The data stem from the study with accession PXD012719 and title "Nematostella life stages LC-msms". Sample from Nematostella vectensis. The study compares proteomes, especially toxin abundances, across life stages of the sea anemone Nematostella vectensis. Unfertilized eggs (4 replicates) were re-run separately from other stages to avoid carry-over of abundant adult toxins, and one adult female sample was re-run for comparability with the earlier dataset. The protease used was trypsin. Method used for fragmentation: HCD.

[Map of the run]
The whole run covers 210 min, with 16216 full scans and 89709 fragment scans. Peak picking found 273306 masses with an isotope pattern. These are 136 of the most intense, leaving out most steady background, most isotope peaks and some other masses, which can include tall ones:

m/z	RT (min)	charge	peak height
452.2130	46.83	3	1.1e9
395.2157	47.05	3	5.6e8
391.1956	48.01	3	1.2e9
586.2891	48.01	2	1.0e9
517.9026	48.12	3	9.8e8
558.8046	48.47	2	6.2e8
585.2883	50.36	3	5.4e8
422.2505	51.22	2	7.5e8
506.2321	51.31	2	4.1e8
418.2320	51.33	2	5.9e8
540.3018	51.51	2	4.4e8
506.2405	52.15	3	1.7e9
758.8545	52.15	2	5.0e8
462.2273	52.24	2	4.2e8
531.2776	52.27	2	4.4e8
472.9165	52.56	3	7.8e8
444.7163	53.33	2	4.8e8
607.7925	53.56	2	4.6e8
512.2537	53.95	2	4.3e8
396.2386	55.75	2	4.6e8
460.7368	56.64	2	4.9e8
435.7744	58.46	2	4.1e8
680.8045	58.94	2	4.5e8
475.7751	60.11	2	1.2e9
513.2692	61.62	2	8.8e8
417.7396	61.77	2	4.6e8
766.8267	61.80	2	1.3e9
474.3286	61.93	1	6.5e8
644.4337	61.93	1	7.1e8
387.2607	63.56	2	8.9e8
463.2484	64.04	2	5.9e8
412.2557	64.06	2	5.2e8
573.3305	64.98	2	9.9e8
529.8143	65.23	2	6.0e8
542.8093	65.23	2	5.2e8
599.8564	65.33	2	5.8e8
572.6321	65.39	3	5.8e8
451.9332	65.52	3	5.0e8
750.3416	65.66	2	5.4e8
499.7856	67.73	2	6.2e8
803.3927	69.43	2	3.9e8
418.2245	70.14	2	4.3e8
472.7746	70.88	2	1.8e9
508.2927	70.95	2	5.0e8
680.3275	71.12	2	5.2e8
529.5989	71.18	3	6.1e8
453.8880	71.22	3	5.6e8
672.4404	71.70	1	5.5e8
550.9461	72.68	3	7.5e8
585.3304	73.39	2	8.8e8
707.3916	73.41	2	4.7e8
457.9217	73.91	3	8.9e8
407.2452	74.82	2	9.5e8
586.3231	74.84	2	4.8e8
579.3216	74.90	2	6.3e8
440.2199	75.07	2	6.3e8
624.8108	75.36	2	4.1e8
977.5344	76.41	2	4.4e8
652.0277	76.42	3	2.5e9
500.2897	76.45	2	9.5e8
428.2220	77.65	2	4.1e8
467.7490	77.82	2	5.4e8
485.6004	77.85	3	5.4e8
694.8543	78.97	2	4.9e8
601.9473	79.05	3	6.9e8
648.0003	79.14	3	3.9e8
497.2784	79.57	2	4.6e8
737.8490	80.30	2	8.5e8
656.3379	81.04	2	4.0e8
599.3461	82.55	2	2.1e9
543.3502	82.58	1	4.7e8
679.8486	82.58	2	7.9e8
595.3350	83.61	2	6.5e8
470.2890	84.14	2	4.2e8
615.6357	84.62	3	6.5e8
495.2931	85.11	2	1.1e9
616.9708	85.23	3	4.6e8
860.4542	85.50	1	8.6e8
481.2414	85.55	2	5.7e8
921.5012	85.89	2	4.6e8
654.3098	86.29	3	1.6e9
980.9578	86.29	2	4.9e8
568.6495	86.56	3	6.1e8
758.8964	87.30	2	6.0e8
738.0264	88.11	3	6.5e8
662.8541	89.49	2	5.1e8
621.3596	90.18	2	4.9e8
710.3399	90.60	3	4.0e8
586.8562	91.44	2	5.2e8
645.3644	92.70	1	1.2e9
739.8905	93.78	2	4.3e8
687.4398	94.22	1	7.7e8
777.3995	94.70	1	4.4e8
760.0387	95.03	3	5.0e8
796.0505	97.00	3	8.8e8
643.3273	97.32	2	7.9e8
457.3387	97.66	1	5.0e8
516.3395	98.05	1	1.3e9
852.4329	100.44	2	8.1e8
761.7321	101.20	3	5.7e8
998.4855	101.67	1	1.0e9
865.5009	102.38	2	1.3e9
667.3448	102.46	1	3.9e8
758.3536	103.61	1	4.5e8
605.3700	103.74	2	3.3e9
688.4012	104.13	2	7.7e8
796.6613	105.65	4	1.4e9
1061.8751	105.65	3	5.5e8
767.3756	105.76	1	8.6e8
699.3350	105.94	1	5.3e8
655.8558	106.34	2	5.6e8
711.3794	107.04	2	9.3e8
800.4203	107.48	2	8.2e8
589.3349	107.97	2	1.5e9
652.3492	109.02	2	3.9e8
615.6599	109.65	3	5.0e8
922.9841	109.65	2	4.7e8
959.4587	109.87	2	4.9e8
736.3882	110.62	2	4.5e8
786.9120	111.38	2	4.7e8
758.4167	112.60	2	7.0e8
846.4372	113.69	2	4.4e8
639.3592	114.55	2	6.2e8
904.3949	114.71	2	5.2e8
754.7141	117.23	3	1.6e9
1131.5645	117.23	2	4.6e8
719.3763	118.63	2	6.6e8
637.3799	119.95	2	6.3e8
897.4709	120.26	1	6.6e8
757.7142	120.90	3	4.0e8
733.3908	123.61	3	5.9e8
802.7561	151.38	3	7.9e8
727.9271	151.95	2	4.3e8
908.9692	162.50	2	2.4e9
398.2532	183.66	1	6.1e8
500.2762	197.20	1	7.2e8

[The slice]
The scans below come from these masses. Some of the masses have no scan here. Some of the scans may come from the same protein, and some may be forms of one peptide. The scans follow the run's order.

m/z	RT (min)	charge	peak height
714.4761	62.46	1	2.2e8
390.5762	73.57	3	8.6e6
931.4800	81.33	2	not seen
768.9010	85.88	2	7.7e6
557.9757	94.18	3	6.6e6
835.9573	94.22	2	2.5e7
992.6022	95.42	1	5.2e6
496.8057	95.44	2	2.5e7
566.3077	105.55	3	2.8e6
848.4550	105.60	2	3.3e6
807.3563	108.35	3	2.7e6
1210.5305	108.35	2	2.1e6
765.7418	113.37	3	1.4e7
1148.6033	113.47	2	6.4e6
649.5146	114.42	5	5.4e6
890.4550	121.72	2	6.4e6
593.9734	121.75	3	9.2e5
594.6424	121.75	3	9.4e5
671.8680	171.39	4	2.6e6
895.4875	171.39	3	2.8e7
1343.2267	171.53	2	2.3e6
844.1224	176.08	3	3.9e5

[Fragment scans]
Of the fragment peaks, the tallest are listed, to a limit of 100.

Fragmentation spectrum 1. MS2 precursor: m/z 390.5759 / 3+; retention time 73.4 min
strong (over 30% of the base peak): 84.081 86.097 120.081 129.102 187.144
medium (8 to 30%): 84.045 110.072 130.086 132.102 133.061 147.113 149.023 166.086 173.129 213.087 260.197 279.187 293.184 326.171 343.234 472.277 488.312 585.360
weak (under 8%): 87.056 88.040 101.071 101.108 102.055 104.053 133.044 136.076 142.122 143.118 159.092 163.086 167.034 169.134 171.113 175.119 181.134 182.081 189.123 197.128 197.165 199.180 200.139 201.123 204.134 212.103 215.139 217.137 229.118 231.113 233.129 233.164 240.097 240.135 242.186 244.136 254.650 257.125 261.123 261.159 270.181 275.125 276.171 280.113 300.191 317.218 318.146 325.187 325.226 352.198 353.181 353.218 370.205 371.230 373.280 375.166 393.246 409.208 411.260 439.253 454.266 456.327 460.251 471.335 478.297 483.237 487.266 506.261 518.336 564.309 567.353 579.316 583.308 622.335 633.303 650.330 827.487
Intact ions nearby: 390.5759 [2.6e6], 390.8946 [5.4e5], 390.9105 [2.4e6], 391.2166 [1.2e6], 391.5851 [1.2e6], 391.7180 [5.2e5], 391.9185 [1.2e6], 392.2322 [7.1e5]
Peak identities: 147.113 = y1 +K, 260.197 = y2 +I, 373.280 = y3 +L, 187.144 = y3++, 488.312 = y4 +D, 827.487 = y7 +ELP, 478.297 = y8++ +K, 215.139 = b2 +TL, 343.234 = b3 +K, 472.277 = b4 +E, 585.360 = b5 +L, 293.184 = b5++, 129.102 = y1-H2O, 130.086 = y1-NH3, 242.186 = y2-H2O, 197.128 = b2-H2O, 325.226 = b3-H2O, 454.266 = b4-H2O, 567.353 = b5-H2O, 326.171 = int LPD, 353.218 = int LKE-H2O, 371.230 = int LKE, 439.253 = int LPDL, 84.045 = imm E-H2O, 84.081 = imm K-NH3, 86.097 = imm L/I, 88.040 = imm D, 101.108 = imm K, 102.055 = imm E
Match: TLKELPDLIK (confident)

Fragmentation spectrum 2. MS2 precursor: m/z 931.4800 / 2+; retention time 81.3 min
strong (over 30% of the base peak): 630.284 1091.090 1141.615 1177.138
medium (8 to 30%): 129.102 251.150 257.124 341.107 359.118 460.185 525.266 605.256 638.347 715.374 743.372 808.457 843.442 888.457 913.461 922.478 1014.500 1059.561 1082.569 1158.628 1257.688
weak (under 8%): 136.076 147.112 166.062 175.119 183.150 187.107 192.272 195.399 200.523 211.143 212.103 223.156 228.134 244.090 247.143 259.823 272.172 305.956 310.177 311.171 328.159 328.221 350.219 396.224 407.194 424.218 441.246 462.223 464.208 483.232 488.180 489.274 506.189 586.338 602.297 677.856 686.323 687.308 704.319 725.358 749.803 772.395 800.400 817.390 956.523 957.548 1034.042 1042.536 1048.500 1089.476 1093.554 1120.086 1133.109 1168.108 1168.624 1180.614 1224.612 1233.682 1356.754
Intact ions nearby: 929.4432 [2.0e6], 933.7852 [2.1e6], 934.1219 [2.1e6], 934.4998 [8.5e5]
Peak identities: 147.112 = y1 +K, 310.177 = y2 +Y, 424.218 = y3 +N, 525.266 = y4 +T, 638.347 = y5 +I, 808.457 = y7 +GI, 1059.561 = y9 +HN, 1158.628 = y10 +V, 1257.688 = y11 +V, 1356.754 = y12 +V, 244.090 = b2 +EN, 359.118 = b3 +D, 506.189 = b4 +F, 605.256 = b5 +V, 704.319 = b6 +V, 1224.612 = b11, 129.102 = y1-H2O, 407.194 = y3-NH3, 1042.536 = y9-NH3, 1141.615 = y10-NH3, 341.107 = b3-H2O, 488.180 = b4-H2O, 686.323 = b6-H2O, 687.308 = b6-NH3, 462.223 = b8-NH3++, 922.478 = precursor-H2O++, 328.221 = int IIT, 136.076 = imm Y
Match: ENDFVVVHNGIITNYK (confident)

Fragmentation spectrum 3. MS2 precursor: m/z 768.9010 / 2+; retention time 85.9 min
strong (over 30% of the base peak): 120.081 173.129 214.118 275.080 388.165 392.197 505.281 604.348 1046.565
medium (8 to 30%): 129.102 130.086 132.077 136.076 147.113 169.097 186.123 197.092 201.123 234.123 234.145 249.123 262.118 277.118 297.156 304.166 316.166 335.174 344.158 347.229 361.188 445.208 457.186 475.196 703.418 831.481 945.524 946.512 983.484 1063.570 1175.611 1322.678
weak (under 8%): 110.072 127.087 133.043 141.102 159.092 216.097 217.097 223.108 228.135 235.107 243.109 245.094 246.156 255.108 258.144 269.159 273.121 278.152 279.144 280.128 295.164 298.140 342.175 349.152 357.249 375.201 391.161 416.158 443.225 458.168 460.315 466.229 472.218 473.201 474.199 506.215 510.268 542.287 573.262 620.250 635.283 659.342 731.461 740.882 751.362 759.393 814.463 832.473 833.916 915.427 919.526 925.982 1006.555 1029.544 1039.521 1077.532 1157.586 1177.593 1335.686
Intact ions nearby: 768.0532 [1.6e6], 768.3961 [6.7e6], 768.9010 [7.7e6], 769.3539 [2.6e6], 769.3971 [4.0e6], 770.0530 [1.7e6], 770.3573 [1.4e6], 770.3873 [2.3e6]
Peak identities: 147.113 = y1 +K, 278.152 = y2 +M, 335.174 = y3 +G, 392.197 = y4 +G, 505.281 = y5 +L, 604.348 = y6 +V, 703.418 = y7 +V, 831.481 = y8 +Q, 945.524 = y9 +N, 1046.565 = y10 +T, 1175.611 = y11 +E, 1322.678 = y12 +F, 214.118 = b2 +VN, 361.188 = b3 +F, 129.102 = y1-H2O, 130.086 = y1-NH3, 1029.544 = y10-NH3, 197.092 = b2-NH3, 344.158 = b3-NH3, 472.218 = b4-H2O, 473.201 = b4-NH3, 573.262 = b5-H2O, 915.427 = b8-NH3, 186.123 = a2, 759.393 = precursor-H2O++, 216.097 = int TN, 228.135 = int QV, 234.123 = int NF-CO, 243.109 = int NQ, 249.123 = int FE-CO, 262.118 = int NF, 277.118 = int FE, 342.175 = int NQV, 391.161 = int NFE, 443.225 = int TNQV, 120.081 = imm F
Match: VNFETNQVVLGGMK as its M+1 isotope (confident)

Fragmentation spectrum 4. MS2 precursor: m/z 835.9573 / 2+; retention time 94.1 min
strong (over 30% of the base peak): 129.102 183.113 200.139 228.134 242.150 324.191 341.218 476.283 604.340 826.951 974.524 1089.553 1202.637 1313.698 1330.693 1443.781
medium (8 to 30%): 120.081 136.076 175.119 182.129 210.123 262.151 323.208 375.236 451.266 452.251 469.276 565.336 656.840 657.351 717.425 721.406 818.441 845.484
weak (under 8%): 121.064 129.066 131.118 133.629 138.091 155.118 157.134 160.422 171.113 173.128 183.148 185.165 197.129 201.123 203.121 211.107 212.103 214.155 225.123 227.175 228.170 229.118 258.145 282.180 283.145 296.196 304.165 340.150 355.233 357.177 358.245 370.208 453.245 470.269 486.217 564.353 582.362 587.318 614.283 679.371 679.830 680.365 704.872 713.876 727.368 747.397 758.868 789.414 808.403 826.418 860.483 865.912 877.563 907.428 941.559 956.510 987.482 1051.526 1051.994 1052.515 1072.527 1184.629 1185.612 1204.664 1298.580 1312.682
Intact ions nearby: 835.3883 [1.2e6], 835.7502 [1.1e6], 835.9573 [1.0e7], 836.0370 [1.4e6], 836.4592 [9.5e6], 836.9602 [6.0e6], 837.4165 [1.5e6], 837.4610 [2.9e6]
Peak identities: 175.119 = y1 +R, 262.151 = y2 +S, 375.236 = y3 +L, 476.283 = y4 +T, 604.340 = y5 +Q, 717.425 = y6 +I, 845.484 = y7 +Q, 974.524 = y8 +E, 1089.553 = y9 +D, 1202.637 = y10 +L, 1330.693 = y11 +Q, 1443.781 = y12 +L, 228.134 = b2 +QV, 341.218 = b3 +L, 469.276 = b4 +Q, 582.362 = b5 +L, 587.318 = y5-NH3, 956.510 = y8-H2O, 1072.527 = y9-NH3, 1184.629 = y10-H2O, 1185.612 = y10-NH3, 1312.682 = y11-H2O, 656.840 = y11-H2O++, 713.876 = y12-NH3++, 210.123 = b2-H2O, 211.107 = b2-NH3, 323.208 = b3-H2O, 324.191 = b3-NH3, 451.266 = b4-H2O, 452.251 = b4-NH3, 564.353 = b5-H2O, 565.336 = b5-NH3, 679.371 = b6-H2O, 680.365 = b6-NH3, 200.139 = a2, 826.951 = precursor-H2O++, 173.128 = int LS-CO, 183.113 = int LS-H2O, 201.123 = int LS, 214.155 = int LQ-CO, 229.118 = int LD, 242.150 = int LQ, 355.233 = int LQL, 357.177 = int QLD, 370.208 = int QIQ, 486.217 = int QLDE
Match: QVLQLDEQIQTLSR (confident)

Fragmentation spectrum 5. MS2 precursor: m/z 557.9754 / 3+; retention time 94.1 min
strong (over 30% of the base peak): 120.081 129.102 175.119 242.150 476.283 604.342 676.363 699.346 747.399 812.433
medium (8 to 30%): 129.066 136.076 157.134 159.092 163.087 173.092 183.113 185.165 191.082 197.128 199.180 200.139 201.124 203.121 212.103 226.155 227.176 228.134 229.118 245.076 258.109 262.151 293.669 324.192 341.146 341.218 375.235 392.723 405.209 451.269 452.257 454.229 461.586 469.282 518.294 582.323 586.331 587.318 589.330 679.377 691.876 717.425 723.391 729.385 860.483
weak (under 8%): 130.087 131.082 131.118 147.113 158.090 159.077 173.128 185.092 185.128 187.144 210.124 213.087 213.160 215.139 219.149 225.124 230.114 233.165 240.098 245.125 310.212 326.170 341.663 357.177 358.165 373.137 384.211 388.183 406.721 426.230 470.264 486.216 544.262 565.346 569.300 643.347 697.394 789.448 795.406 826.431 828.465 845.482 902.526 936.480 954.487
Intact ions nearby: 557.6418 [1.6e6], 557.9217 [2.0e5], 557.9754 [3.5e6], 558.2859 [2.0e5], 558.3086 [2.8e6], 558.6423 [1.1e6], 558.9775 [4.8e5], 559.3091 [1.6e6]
Peak identities: 175.119 = y1 +R, 262.151 = y2 +S, 375.235 = y3 +L, 476.283 = y4 +T, 604.342 = y5 +Q, 717.425 = y6 +I, 845.482 = y7 +Q, 228.134 = b2 +QV, 341.218 = b3 +L, 697.394 = b6 +QLD, 826.431 = b7 +E, 954.487 = b8 +Q, 158.090 = y1-NH3, 245.125 = y2-NH3, 586.331 = y5-H2O, 587.318 = y5-NH3, 293.669 = y5-H2O++, 828.465 = y7-NH3, 210.124 = b2-H2O, 324.192 = b3-NH3, 451.269 = b4-H2O, 679.377 = b6-H2O, 936.480 = b8-H2O, 200.139 = a2, 357.177 = int QLD, 373.137 = int DEQ, 470.264 = int LQLD, 486.216 = int QLDE
Match: QVLQLDEQIQTLSR as its M+1 isotope (confident)

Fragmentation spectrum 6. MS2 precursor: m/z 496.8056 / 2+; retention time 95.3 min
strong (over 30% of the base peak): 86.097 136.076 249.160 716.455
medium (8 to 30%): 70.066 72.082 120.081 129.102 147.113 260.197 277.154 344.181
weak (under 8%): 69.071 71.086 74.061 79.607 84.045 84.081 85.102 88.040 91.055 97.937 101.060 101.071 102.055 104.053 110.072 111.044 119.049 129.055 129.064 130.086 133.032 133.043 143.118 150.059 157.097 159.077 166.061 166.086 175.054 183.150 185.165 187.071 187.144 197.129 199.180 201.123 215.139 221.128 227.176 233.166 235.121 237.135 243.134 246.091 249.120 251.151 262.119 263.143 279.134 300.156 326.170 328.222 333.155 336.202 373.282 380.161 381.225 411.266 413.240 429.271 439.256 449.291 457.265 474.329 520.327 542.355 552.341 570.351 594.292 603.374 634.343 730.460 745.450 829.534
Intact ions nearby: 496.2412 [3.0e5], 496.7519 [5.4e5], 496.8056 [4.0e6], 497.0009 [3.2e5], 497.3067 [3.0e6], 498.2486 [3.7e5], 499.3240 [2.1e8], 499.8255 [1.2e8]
Peak identities: 147.113 = y1 +K, 260.197 = y2 +I, 373.282 = y3 +L, 474.329 = y4 +T, 603.374 = y5 +E, 716.455 = y6 +L, 829.534 = y7 +I, 277.154 = b2 +YI, 129.102 = y1-H2O, 130.086 = y1-NH3, 249.160 = a2, 187.144 = int TL-CO, 197.129 = int TL-H2O, 199.180 = int IL-CO, 215.139 = int TL, 227.176 = int IL, 243.134 = int LE, 326.170 = int LET-H2O, 328.222 = int TLI, 344.181 = int LET, 457.265 = int ILET, 74.061 = imm T, 84.045 = imm E-H2O, 84.081 = imm K-NH3, 86.097 = imm L/I, 102.055 = imm E, 136.076 = imm Y
Match: YILETLIK (confident)

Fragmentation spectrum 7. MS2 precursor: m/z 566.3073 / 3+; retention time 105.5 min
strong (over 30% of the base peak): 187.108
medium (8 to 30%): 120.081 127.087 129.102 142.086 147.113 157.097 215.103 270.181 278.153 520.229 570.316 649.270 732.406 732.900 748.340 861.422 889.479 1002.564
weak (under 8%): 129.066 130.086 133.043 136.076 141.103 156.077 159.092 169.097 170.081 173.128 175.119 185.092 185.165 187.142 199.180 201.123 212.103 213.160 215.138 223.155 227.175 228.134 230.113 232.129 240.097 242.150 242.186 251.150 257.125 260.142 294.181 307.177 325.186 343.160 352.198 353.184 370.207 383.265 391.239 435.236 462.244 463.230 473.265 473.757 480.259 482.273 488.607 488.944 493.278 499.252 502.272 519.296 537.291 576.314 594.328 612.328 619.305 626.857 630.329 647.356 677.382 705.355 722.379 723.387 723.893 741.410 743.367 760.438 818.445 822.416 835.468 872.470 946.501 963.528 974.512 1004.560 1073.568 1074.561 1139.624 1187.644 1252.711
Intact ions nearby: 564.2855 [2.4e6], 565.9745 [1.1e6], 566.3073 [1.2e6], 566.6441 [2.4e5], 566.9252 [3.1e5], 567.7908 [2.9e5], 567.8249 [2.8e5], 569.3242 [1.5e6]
Peak identities: 147.113 = y1 +K, 278.153 = y2 +M, 391.239 = y3 +I, 519.296 = y4 +Q, 647.356 = y5 +Q, 760.438 = y6 +L, 889.479 = y7 +E, 1002.564 = y8 +L, 1139.624 = y9 +H, 570.316 = y9++, 1252.711 = y10 +L, 626.857 = y10++, 677.382 = y11++ +T, 741.410 = y12++ +Q, 215.103 = b2 +DV, 343.160 = b3 +Q, 129.102 = y1-H2O, 130.086 = y1-NH3, 260.142 = y2-H2O, 502.272 = y4-NH3, 630.329 = y5-NH3, 732.406 = y12-H2O++, 732.900 = y12-NH3++, 187.108 = a2, 187.142 = int TL-CO, 212.103 = int QT-H2O, 215.138 = int TL, 223.155 = int LH-CO, 228.134 = int VQ, 230.113 = int QT, 242.150 = int LQ, 251.150 = int LH, 257.125 = int QQ, 352.198 = int TLH, 370.207 = int LQQ, 480.259 = int QTLH, 493.278 = int LHLE, 499.252 = int ELQQ
Match: DVQTLHLELQQIMK as its M+1 isotope (confident)

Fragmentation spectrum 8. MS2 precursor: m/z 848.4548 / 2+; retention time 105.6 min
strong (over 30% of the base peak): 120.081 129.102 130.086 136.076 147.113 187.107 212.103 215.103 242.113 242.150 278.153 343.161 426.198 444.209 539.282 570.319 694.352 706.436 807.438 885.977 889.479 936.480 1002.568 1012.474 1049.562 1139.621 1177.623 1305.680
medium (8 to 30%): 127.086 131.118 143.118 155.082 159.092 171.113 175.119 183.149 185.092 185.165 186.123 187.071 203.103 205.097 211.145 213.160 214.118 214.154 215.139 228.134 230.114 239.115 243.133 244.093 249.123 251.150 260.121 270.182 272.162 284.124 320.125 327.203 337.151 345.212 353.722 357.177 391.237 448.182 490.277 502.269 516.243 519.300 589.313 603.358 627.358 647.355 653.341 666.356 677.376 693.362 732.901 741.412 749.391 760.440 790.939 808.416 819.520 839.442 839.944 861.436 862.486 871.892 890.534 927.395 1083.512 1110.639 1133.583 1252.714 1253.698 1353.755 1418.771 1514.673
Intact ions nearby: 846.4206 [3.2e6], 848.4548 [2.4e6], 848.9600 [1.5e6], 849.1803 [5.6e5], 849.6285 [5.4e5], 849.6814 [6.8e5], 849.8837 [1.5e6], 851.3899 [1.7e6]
Peak identities: 147.113 = y1 +K, 278.153 = y2 +M, 391.237 = y3 +I, 519.300 = y4 +Q, 647.355 = y5 +Q, 760.440 = y6 +L, 889.479 = y7 +E, 1002.568 = y8 +L, 1139.621 = y9 +H, 570.319 = y9++, 1252.714 = y10 +L, 1353.755 = y11 +T, 677.376 = y11++, 741.412 = y12++ +Q, 790.939 = y13++ +V, 215.103 = b2 +DV, 343.161 = b3 +Q, 444.209 = b4 +T, 694.352 = b6 +LH, 807.438 = b7 +L, 936.480 = b8 +E, 1049.562 = b9 +L, 1177.623 = b10 +Q, 589.313 = b10++, 1305.680 = b11 +Q, 653.341 = b11++, 1418.771 = b12 +I, 129.102 = y1-H2O, 130.086 = y1-NH3, 502.269 = y4-NH3, 732.901 = y12-NH3++, 426.198 = b4-H2O, 539.282 = b5-H2O, 187.107 = a2, 666.356 = a6, 839.944 = precursor-NH3++, 212.103 = int QT-H2O, 214.154 = int LQ-CO, 215.139 = int TL, 228.134 = int VQ, 230.114 = int QT, 242.150 = int LQ, 243.133 = int LE, 251.150 = int LH
Match: DVQTLHLELQQIMK (confident)

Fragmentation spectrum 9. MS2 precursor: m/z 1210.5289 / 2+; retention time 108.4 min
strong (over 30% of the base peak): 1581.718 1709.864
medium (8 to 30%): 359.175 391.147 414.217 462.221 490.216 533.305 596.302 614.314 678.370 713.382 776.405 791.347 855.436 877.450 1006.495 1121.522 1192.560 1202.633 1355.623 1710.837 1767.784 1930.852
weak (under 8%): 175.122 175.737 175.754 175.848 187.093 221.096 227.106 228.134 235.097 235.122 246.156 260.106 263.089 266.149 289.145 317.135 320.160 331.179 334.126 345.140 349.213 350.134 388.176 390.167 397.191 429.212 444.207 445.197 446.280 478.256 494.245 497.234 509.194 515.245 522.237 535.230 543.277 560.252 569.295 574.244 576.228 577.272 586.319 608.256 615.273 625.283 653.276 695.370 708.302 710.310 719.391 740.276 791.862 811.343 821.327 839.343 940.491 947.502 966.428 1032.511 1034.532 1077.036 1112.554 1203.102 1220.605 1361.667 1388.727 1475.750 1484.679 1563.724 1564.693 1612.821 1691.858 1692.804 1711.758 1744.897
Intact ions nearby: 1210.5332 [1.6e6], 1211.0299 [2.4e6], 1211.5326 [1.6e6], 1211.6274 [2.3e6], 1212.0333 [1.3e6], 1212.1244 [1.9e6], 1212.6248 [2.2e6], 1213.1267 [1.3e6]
Peak identities: 246.156 = y2 +AR, 533.305 = y5 +SSL, 719.391 = y6 +W, 776.405 = y7 +G, 877.450 = y8 +T, 1006.495 = y9 +E, 1121.522 = y10 +D, 1192.560 = y11 +A, 1355.623 = y12 +Y, 1484.679 = y13 +E, 1581.718 = y14 +P, 1767.784 = y16 +GE, 1930.852 = y17 +Y, 263.089 = b2 +MM, 334.126 = b3 +A, 391.147 = b4 +G, 490.216 = b5 +V, 653.276 = b6 +Y, 839.343 = b8 +GE, 1564.693 = y14-NH3, 821.327 = b8-H2O, 462.221 = a5, 625.283 = a6, 811.343 = a8, 228.134 = int AGV, 260.106 = int MAG, 320.160 = int GVY, 350.134 = int YGE, 359.175 = int MAGV, 390.167 = int PEY, 576.228 = int PEYAD
Match: MMAGVYGEPEYADETGWSSLAR (confident)

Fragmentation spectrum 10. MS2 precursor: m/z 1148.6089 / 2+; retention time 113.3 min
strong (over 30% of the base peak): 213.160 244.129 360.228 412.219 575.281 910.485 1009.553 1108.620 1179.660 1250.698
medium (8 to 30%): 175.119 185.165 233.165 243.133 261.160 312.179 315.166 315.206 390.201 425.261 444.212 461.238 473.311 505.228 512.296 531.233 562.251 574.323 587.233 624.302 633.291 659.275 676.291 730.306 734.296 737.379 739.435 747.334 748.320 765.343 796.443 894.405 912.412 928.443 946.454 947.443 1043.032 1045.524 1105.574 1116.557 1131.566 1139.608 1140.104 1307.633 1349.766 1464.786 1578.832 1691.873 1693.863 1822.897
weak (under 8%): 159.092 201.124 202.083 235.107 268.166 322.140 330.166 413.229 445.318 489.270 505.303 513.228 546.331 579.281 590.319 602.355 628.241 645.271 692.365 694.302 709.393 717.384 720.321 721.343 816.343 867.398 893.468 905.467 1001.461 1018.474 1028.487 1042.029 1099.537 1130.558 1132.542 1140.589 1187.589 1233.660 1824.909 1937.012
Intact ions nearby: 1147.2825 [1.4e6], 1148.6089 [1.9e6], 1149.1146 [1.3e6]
Peak identities: 175.119 = y1 +R, 312.179 = y2 +H, 425.261 = y3 +I, 512.296 = y4 +S, 796.443 = y7 +GNL, 910.485 = y8 +N, 1009.553 = y9 +V, 1108.620 = y10 +V, 1179.660 = y11 +A, 1250.698 = y12 +A, 1349.766 = y13 +V, 1464.786 = y14 +D, 1578.832 = y15 +N, 1693.863 = y16 +D, 1822.897 = y17 +E, 1042.029 = y19++ +FL, 213.160 = b2 +VI, 360.228 = b3 +F, 473.311 = b4 +L, 602.355 = b5 +E, 717.384 = b6 +D, 946.454 = b8 +ND, 1045.524 = b9 +V, 1116.557 = b10 +A, 1187.589 = b11 +A, 893.468 = y8-NH3, 1233.660 = y12-NH3, 928.443 = b8-H2O, 1028.487 = b9-NH3, 1099.537 = b10-NH3, 185.165 = a2, 445.318 = a4, 1139.608 = precursor-NH3++, 201.124 = int LS, 233.165 = int IF-CO, 243.133 = int LE, 261.160 = int IF, 315.166 = int NLS, 390.201 = int FLE, 505.228 = int FLED, 1140.104 = precursor-NH3++ isotope
Match: VIFLEDNDVAAVVNGNLSIHR as its M+1 isotope (confident)

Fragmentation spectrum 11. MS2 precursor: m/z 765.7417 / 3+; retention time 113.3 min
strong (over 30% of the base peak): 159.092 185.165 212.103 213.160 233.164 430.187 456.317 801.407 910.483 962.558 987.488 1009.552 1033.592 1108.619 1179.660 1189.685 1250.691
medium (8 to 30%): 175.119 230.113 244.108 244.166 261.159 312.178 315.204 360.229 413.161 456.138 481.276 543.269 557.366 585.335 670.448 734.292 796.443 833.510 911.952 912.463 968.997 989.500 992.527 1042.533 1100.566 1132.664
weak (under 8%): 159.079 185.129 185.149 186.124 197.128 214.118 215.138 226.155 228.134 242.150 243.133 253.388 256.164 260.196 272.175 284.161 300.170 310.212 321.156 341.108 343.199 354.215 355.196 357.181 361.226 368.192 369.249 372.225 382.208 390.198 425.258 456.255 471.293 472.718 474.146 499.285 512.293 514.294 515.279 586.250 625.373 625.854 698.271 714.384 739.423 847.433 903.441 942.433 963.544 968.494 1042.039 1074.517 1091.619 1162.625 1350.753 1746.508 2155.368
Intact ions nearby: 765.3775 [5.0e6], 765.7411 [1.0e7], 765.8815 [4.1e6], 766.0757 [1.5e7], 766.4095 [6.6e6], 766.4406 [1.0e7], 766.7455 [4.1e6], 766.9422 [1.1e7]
Peak identities: 175.119 = y1 +R, 312.178 = y2 +H, 425.258 = y3 +I, 512.293 = y4 +S, 625.373 = y5 +L, 739.423 = y6 +N, 796.443 = y7 +G, 910.483 = y8 +N, 1009.552 = y9 +V, 1108.619 = y10 +V, 1179.660 = y11 +A, 1250.691 = y12 +A, 625.854 = y12++, 847.433 = y16++, 911.952 = y17++ +E, 968.494 = y18++ +L, 1042.039 = y19++ +F, 213.160 = b2 +VI, 360.229 = b3 +F, 992.527 = y9-NH3, 1162.625 = y11-NH3, 903.441 = y17-NH3++, 185.165 = a2, 242.150 = int VAA, 390.198 = int FLE, 474.146 = int EDND
Match: VIFLEDNDVAAVVNGNLSIHR (confident)
Further peaks fit a co-eluting peptide: WGWLWSEAAAQPK, 2+, precursor 765.38. Ions: 244.108 = b2, 244.166 = y2, 372.225 = y3, 430.187 = b3, 514.294 = y5, 543.269 = b4, 585.335 = y6, 801.407 = y8, 987.488 = y9, 1100.566 = y10

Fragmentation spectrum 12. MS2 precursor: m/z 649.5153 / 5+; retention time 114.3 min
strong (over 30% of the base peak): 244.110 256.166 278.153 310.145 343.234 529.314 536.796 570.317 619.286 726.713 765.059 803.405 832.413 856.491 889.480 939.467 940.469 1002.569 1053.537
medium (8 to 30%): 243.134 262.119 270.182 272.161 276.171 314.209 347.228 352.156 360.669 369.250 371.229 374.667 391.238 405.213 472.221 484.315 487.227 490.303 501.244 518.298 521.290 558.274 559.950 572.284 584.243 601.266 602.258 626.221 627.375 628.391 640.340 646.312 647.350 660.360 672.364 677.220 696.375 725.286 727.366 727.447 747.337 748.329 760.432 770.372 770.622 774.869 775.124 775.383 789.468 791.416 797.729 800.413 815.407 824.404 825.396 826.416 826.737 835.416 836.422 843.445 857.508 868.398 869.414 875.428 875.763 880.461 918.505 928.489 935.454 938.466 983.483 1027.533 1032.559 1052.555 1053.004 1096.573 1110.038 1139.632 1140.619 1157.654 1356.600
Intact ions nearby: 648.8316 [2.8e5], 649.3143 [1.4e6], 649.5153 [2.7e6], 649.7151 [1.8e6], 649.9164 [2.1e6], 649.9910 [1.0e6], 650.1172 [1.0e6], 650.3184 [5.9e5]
Peak identities: 278.153 = y2 +MK, 391.238 = y3 +I, 647.350 = y5 +QQ, 760.432 = y6 +L, 889.480 = y7 +E, 1002.569 = y8 +L, 1139.632 = y9 +H, 570.317 = y9++, 672.364 = y16+++, 726.713 = y17+++ +Y, 765.059 = y18+++ +D, 803.405 = y19+++ +D, 832.413 = y20+++ +S, 875.428 = y21+++ +E, 276.171 = b2 +FK, 619.286 = b5 +NND, 310.145 = b5++, 748.329 = b6 +E, 374.667 = b6++, 487.227 = b4-NH3, 601.266 = b5-H2O, 602.258 = b5-NH3, 875.763 = y21+++ isotope
Match: FKNNDESDDYYRDVQTLHLELQQIMK as its M+1 isotope (confident)

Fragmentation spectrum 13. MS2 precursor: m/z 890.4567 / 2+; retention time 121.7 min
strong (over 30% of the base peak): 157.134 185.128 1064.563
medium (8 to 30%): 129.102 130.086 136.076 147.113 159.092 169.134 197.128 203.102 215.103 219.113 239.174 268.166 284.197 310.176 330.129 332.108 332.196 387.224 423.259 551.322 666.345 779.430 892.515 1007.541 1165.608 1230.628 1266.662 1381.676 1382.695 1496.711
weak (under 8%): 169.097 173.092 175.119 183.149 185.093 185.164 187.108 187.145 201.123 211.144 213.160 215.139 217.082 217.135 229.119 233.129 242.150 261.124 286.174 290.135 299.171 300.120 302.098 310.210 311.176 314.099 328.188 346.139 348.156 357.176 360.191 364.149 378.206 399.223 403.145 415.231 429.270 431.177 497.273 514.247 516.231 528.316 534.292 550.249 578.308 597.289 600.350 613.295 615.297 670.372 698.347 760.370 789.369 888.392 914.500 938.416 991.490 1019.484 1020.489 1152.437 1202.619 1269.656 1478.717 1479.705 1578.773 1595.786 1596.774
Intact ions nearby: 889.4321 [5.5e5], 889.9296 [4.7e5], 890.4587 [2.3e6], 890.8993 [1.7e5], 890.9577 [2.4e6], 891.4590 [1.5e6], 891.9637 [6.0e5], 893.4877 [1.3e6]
Peak identities: 147.113 = y1 +K, 310.176 = y2 +Y, 423.259 = y3 +L, 551.322 = y4 +Q, 666.345 = y5 +D, 779.430 = y6 +L, 892.515 = y7 +L, 1007.541 = y8 +D, 1064.563 = y9 +G, 1165.608 = y10 +T, 1266.662 = y11 +T, 1381.676 = y12 +D, 1496.711 = y13 +D, 1595.786 = y14 +V, 185.128 = b2 +AL, 284.197 = b3 +V, 399.223 = b4 +D, 514.247 = b5 +D, 615.297 = b6 +T, 888.392 = b9 +TGD, 129.102 = y1-H2O, 130.086 = y1-NH3, 534.292 = y4-NH3, 597.289 = b6-H2O, 157.134 = a2, 185.093 = int TT-H2O, 185.164 = int LV-CO, 187.108 = int VD-CO, 201.123 = int DL-CO, 203.102 = int TT, 213.160 = int LV, 215.103 = int VD, 217.082 = int DT, 229.119 = int DL, 242.150 = int QL, 314.099 = int DDT-H2O, 328.188 = int LVD, 330.129 = int VDD, 332.108 = int DDT, 357.176 = int LDQ, 431.177 = int VDDT, 136.076 = imm Y
Match: ALVDDTTGDLLDQLYK (confident)

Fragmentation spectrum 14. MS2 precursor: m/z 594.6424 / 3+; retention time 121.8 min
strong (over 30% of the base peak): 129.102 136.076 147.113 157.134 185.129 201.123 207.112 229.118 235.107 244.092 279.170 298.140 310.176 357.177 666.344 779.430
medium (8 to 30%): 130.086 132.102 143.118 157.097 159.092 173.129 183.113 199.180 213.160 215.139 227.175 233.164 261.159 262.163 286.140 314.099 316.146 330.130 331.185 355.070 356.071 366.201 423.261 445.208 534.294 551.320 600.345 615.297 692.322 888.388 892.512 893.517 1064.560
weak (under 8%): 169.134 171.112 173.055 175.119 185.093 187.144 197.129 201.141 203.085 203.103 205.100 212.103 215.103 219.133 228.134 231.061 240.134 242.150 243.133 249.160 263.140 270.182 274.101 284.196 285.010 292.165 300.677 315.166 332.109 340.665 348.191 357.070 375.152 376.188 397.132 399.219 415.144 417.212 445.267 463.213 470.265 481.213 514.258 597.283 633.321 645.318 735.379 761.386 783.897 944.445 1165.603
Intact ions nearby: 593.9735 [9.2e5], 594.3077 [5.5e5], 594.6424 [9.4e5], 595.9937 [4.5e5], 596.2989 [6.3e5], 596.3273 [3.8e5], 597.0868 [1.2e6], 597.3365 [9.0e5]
Peak identities: 147.113 = y1 +K, 310.176 = y2 +Y, 423.261 = y3 +L, 551.320 = y4 +Q, 666.344 = y5 +D, 779.430 = y6 +L, 892.512 = y7 +L, 1064.560 = y9 +GD, 1165.603 = y10 +T, 185.129 = b2 +AL, 284.196 = b3 +V, 399.219 = b4 +D, 514.258 = b5 +D, 615.297 = b6 +T, 888.388 = b9 +TGD, 129.102 = y1-H2O, 130.086 = y1-NH3, 292.165 = y2-H2O, 534.294 = y4-NH3, 597.283 = b6-H2O, 157.134 = a2, 274.101 = int TGD, 286.140 = int GDL, 314.099 = int DDT-H2O, 330.130 = int VDD, 332.109 = int DDT, 357.177 = int LDQ, 375.152 = int DTTG, 136.076 = imm Y, 893.517 = y7 isotope
Match: ALVDDTTGDLLDQLYK as its M+2 isotope (confident)

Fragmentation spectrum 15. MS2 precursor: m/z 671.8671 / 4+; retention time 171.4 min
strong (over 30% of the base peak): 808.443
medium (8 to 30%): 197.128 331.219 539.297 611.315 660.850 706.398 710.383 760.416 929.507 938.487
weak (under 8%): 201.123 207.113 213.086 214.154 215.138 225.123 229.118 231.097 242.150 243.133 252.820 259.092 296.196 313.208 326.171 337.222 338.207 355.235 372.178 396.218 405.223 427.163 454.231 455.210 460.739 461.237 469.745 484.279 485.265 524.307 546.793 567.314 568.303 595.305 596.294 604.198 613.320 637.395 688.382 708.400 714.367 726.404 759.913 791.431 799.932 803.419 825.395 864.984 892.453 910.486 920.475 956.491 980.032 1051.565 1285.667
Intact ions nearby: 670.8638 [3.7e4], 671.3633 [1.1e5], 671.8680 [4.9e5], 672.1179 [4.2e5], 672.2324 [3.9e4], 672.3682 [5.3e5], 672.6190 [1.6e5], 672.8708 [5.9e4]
Peak identities: 331.219 = y2 +RR, 706.398 = y5 +FLD, 546.793 = y9++, 611.315 = y10++ +E, 660.850 = y11++ +V, 710.383 = y12++ +V, 759.913 = y13++ +V, 808.443 = y14++ +P, 539.297 = y14+++, 864.984 = y15++ +L, 929.507 = y16++ +E, 980.032 = y17++ +T, 242.150 = b2 +QI, 355.235 = b3 +I, 484.279 = b4 +E, 613.320 = b5 +E, 726.404 = b6 +L, 956.491 = b8 +TE, 313.208 = y2-H2O, 688.382 = y5-H2O, 803.419 = y6-H2O, 799.932 = y14-NH3++, 225.123 = b2-NH3, 337.222 = b3-H2O, 338.207 = b3-NH3, 595.305 = b5-H2O, 596.294 = b5-NH3, 708.400 = b6-H2O, 938.487 = b8-H2O, 1051.565 = b9-H2O, 214.154 = a2, 197.128 = int PV, 201.123 = int VE-CO, 213.086 = int TE-H2O, 215.138 = int LT, 229.118 = int VE, 231.097 = int TE, 243.133 = int IE, 259.092 = int EE, 296.196 = int PVV, 372.178 = int IEE, 524.307 = int PVVVE, 637.395 = int PVVVEL, 760.416 = y13++ isotope
Match: QIIEELTELPVVVELASDFLDRR (confident)

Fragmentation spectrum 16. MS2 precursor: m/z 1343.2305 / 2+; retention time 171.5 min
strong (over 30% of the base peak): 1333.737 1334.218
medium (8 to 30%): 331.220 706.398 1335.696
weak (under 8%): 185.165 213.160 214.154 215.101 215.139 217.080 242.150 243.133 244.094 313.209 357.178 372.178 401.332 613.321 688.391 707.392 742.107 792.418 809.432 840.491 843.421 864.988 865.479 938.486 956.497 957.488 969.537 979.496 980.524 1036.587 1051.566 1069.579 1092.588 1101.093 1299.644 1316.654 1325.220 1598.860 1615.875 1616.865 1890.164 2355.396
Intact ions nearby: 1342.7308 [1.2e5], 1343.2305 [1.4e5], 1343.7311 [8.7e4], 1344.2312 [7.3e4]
Peak identities: 331.220 = y2 +RR, 706.398 = y5 +FLD, 979.496 = y8 +ASD, 1092.588 = y9 +L, 1615.875 = y14, 864.988 = y15++ +L, 1101.093 = y19++, 242.150 = b2 +QI, 613.321 = b5 +IEE, 956.497 = b8 +LTE, 1069.579 = b9 +L, 313.209 = y2-H2O, 688.391 = y5-H2O, 1598.860 = y14-NH3, 938.486 = b8-H2O, 1051.566 = b9-H2O, 214.154 = a2, 1333.737 = precursor-H2O++, 1334.218 = precursor-NH3++, 215.139 = int LT, 243.133 = int IE, 372.178 = int IEE, 1616.865 = y14 isotope
Match: QIIEELTELPVVVELASDFLDRR as its M+1 isotope (probable)

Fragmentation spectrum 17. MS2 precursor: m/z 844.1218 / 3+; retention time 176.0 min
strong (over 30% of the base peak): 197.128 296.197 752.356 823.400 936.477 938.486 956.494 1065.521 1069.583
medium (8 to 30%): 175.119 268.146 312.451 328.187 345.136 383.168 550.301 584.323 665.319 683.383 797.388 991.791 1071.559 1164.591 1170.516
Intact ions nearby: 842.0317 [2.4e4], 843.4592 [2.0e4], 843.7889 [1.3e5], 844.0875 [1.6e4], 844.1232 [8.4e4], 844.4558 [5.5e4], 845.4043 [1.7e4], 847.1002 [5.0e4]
Peak identities: 175.119 = y1 +R, 550.301 = y4 +FLD, 665.319 = y5 +D, 752.356 = y6 +S, 823.400 = y7 +A, 936.477 = y8 +L, 1065.521 = y9 +E, 1164.591 = y10 +V, 956.494 = b8, 1069.583 = b9 +L, 938.486 = b8-H2O, 197.128 = int PV, 296.197 = int PVV, 328.187 = int VVE
Match: QIIEELTELPVVVELASDFLDR as its M+2 isotope (probable)

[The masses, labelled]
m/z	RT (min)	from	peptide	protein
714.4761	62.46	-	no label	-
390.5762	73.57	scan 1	TLKELPDLIK	glutamine--fructose-6-phosphate transaminase (isomerizing) (A7SXV0)
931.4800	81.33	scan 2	ENDFVVVHNGIITNYK	glutamine--fructose-6-phosphate transaminase (isomerizing) (A7SXV0)
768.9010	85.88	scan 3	VNFETNQVVLGGMK as its M+1 isotope	glutamine--fructose-6-phosphate transaminase (isomerizing) (A7SXV0)
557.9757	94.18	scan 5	QVLQLDEQIQTLSR as its M+1 isotope	glutamine--fructose-6-phosphate transaminase (isomerizing) (A7SXV0)
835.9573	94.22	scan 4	QVLQLDEQIQTLSR	glutamine--fructose-6-phosphate transaminase (isomerizing) (A7SXV0)
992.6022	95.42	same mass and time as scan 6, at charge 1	YILETLIK	glutamine--fructose-6-phosphate transaminase (isomerizing) (A7SXV0)
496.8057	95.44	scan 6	YILETLIK	glutamine--fructose-6-phosphate transaminase (isomerizing) (A7SXV0)
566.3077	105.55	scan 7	DVQTLHLELQQIMK as its M+1 isotope	glutamine--fructose-6-phosphate transaminase (isomerizing) (A7SXV0)
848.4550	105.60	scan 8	DVQTLHLELQQIMK	glutamine--fructose-6-phosphate transaminase (isomerizing) (A7SXV0)
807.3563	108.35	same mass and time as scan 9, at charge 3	MMAGVYGEPEYADETGWSSLAR	glutamine--fructose-6-phosphate transaminase (isomerizing) (A7SXV0)
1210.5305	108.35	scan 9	MMAGVYGEPEYADETGWSSLAR	glutamine--fructose-6-phosphate transaminase (isomerizing) (A7SXV0)
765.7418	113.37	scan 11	VIFLEDNDVAAVVNGNLSIHR	glutamine--fructose-6-phosphate transaminase (isomerizing) (A7SXV0)
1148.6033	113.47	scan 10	VIFLEDNDVAAVVNGNLSIHR as its M+1 isotope	glutamine--fructose-6-phosphate transaminase (isomerizing) (A7SXV0)
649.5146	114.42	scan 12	FKNNDESDDYYRDVQTLHLELQQIMK as its M+1 isotope	glutamine--fructose-6-phosphate transaminase (isomerizing) (A7SXV0)
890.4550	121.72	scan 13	ALVDDTTGDLLDQLYK	Tumor necrosis factor alpha-induced protein 8-like protein (A7SGA8)
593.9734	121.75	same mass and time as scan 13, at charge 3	ALVDDTTGDLLDQLYK	Tumor necrosis factor alpha-induced protein 8-like protein (A7SGA8)
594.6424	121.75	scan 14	ALVDDTTGDLLDQLYK as its M+2 isotope	Tumor necrosis factor alpha-induced protein 8-like protein (A7SGA8)
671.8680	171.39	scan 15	QIIEELTELPVVVELASDFLDRR	glutamine--fructose-6-phosphate transaminase (isomerizing) (A7SXV0)
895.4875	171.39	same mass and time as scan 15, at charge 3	QIIEELTELPVVVELASDFLDRR	glutamine--fructose-6-phosphate transaminase (isomerizing) (A7SXV0)
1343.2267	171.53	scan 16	QIIEELTELPVVVELASDFLDRR as its M+1 isotope	glutamine--fructose-6-phosphate transaminase (isomerizing) (A7SXV0)
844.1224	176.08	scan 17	QIIEELTELPVVVELASDFLDR as its M+2 isotope	glutamine--fructose-6-phosphate transaminase (isomerizing) (A7SXV0)

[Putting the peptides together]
- Scans 1, 2, 3, 4, 5, 6, 7, 8, 9, 10, 11, 12, 15, 16 and 17: 11 peptides of glutamine--fructose-6-phosphate transaminase (isomerizing) (NEMVEDRAFT_v1g175439, A7SXV0). These scans cover residues 18-25, 107-122, 226-247, 271-317, 351-364, 393-415 and 516-539 of its 569 residues.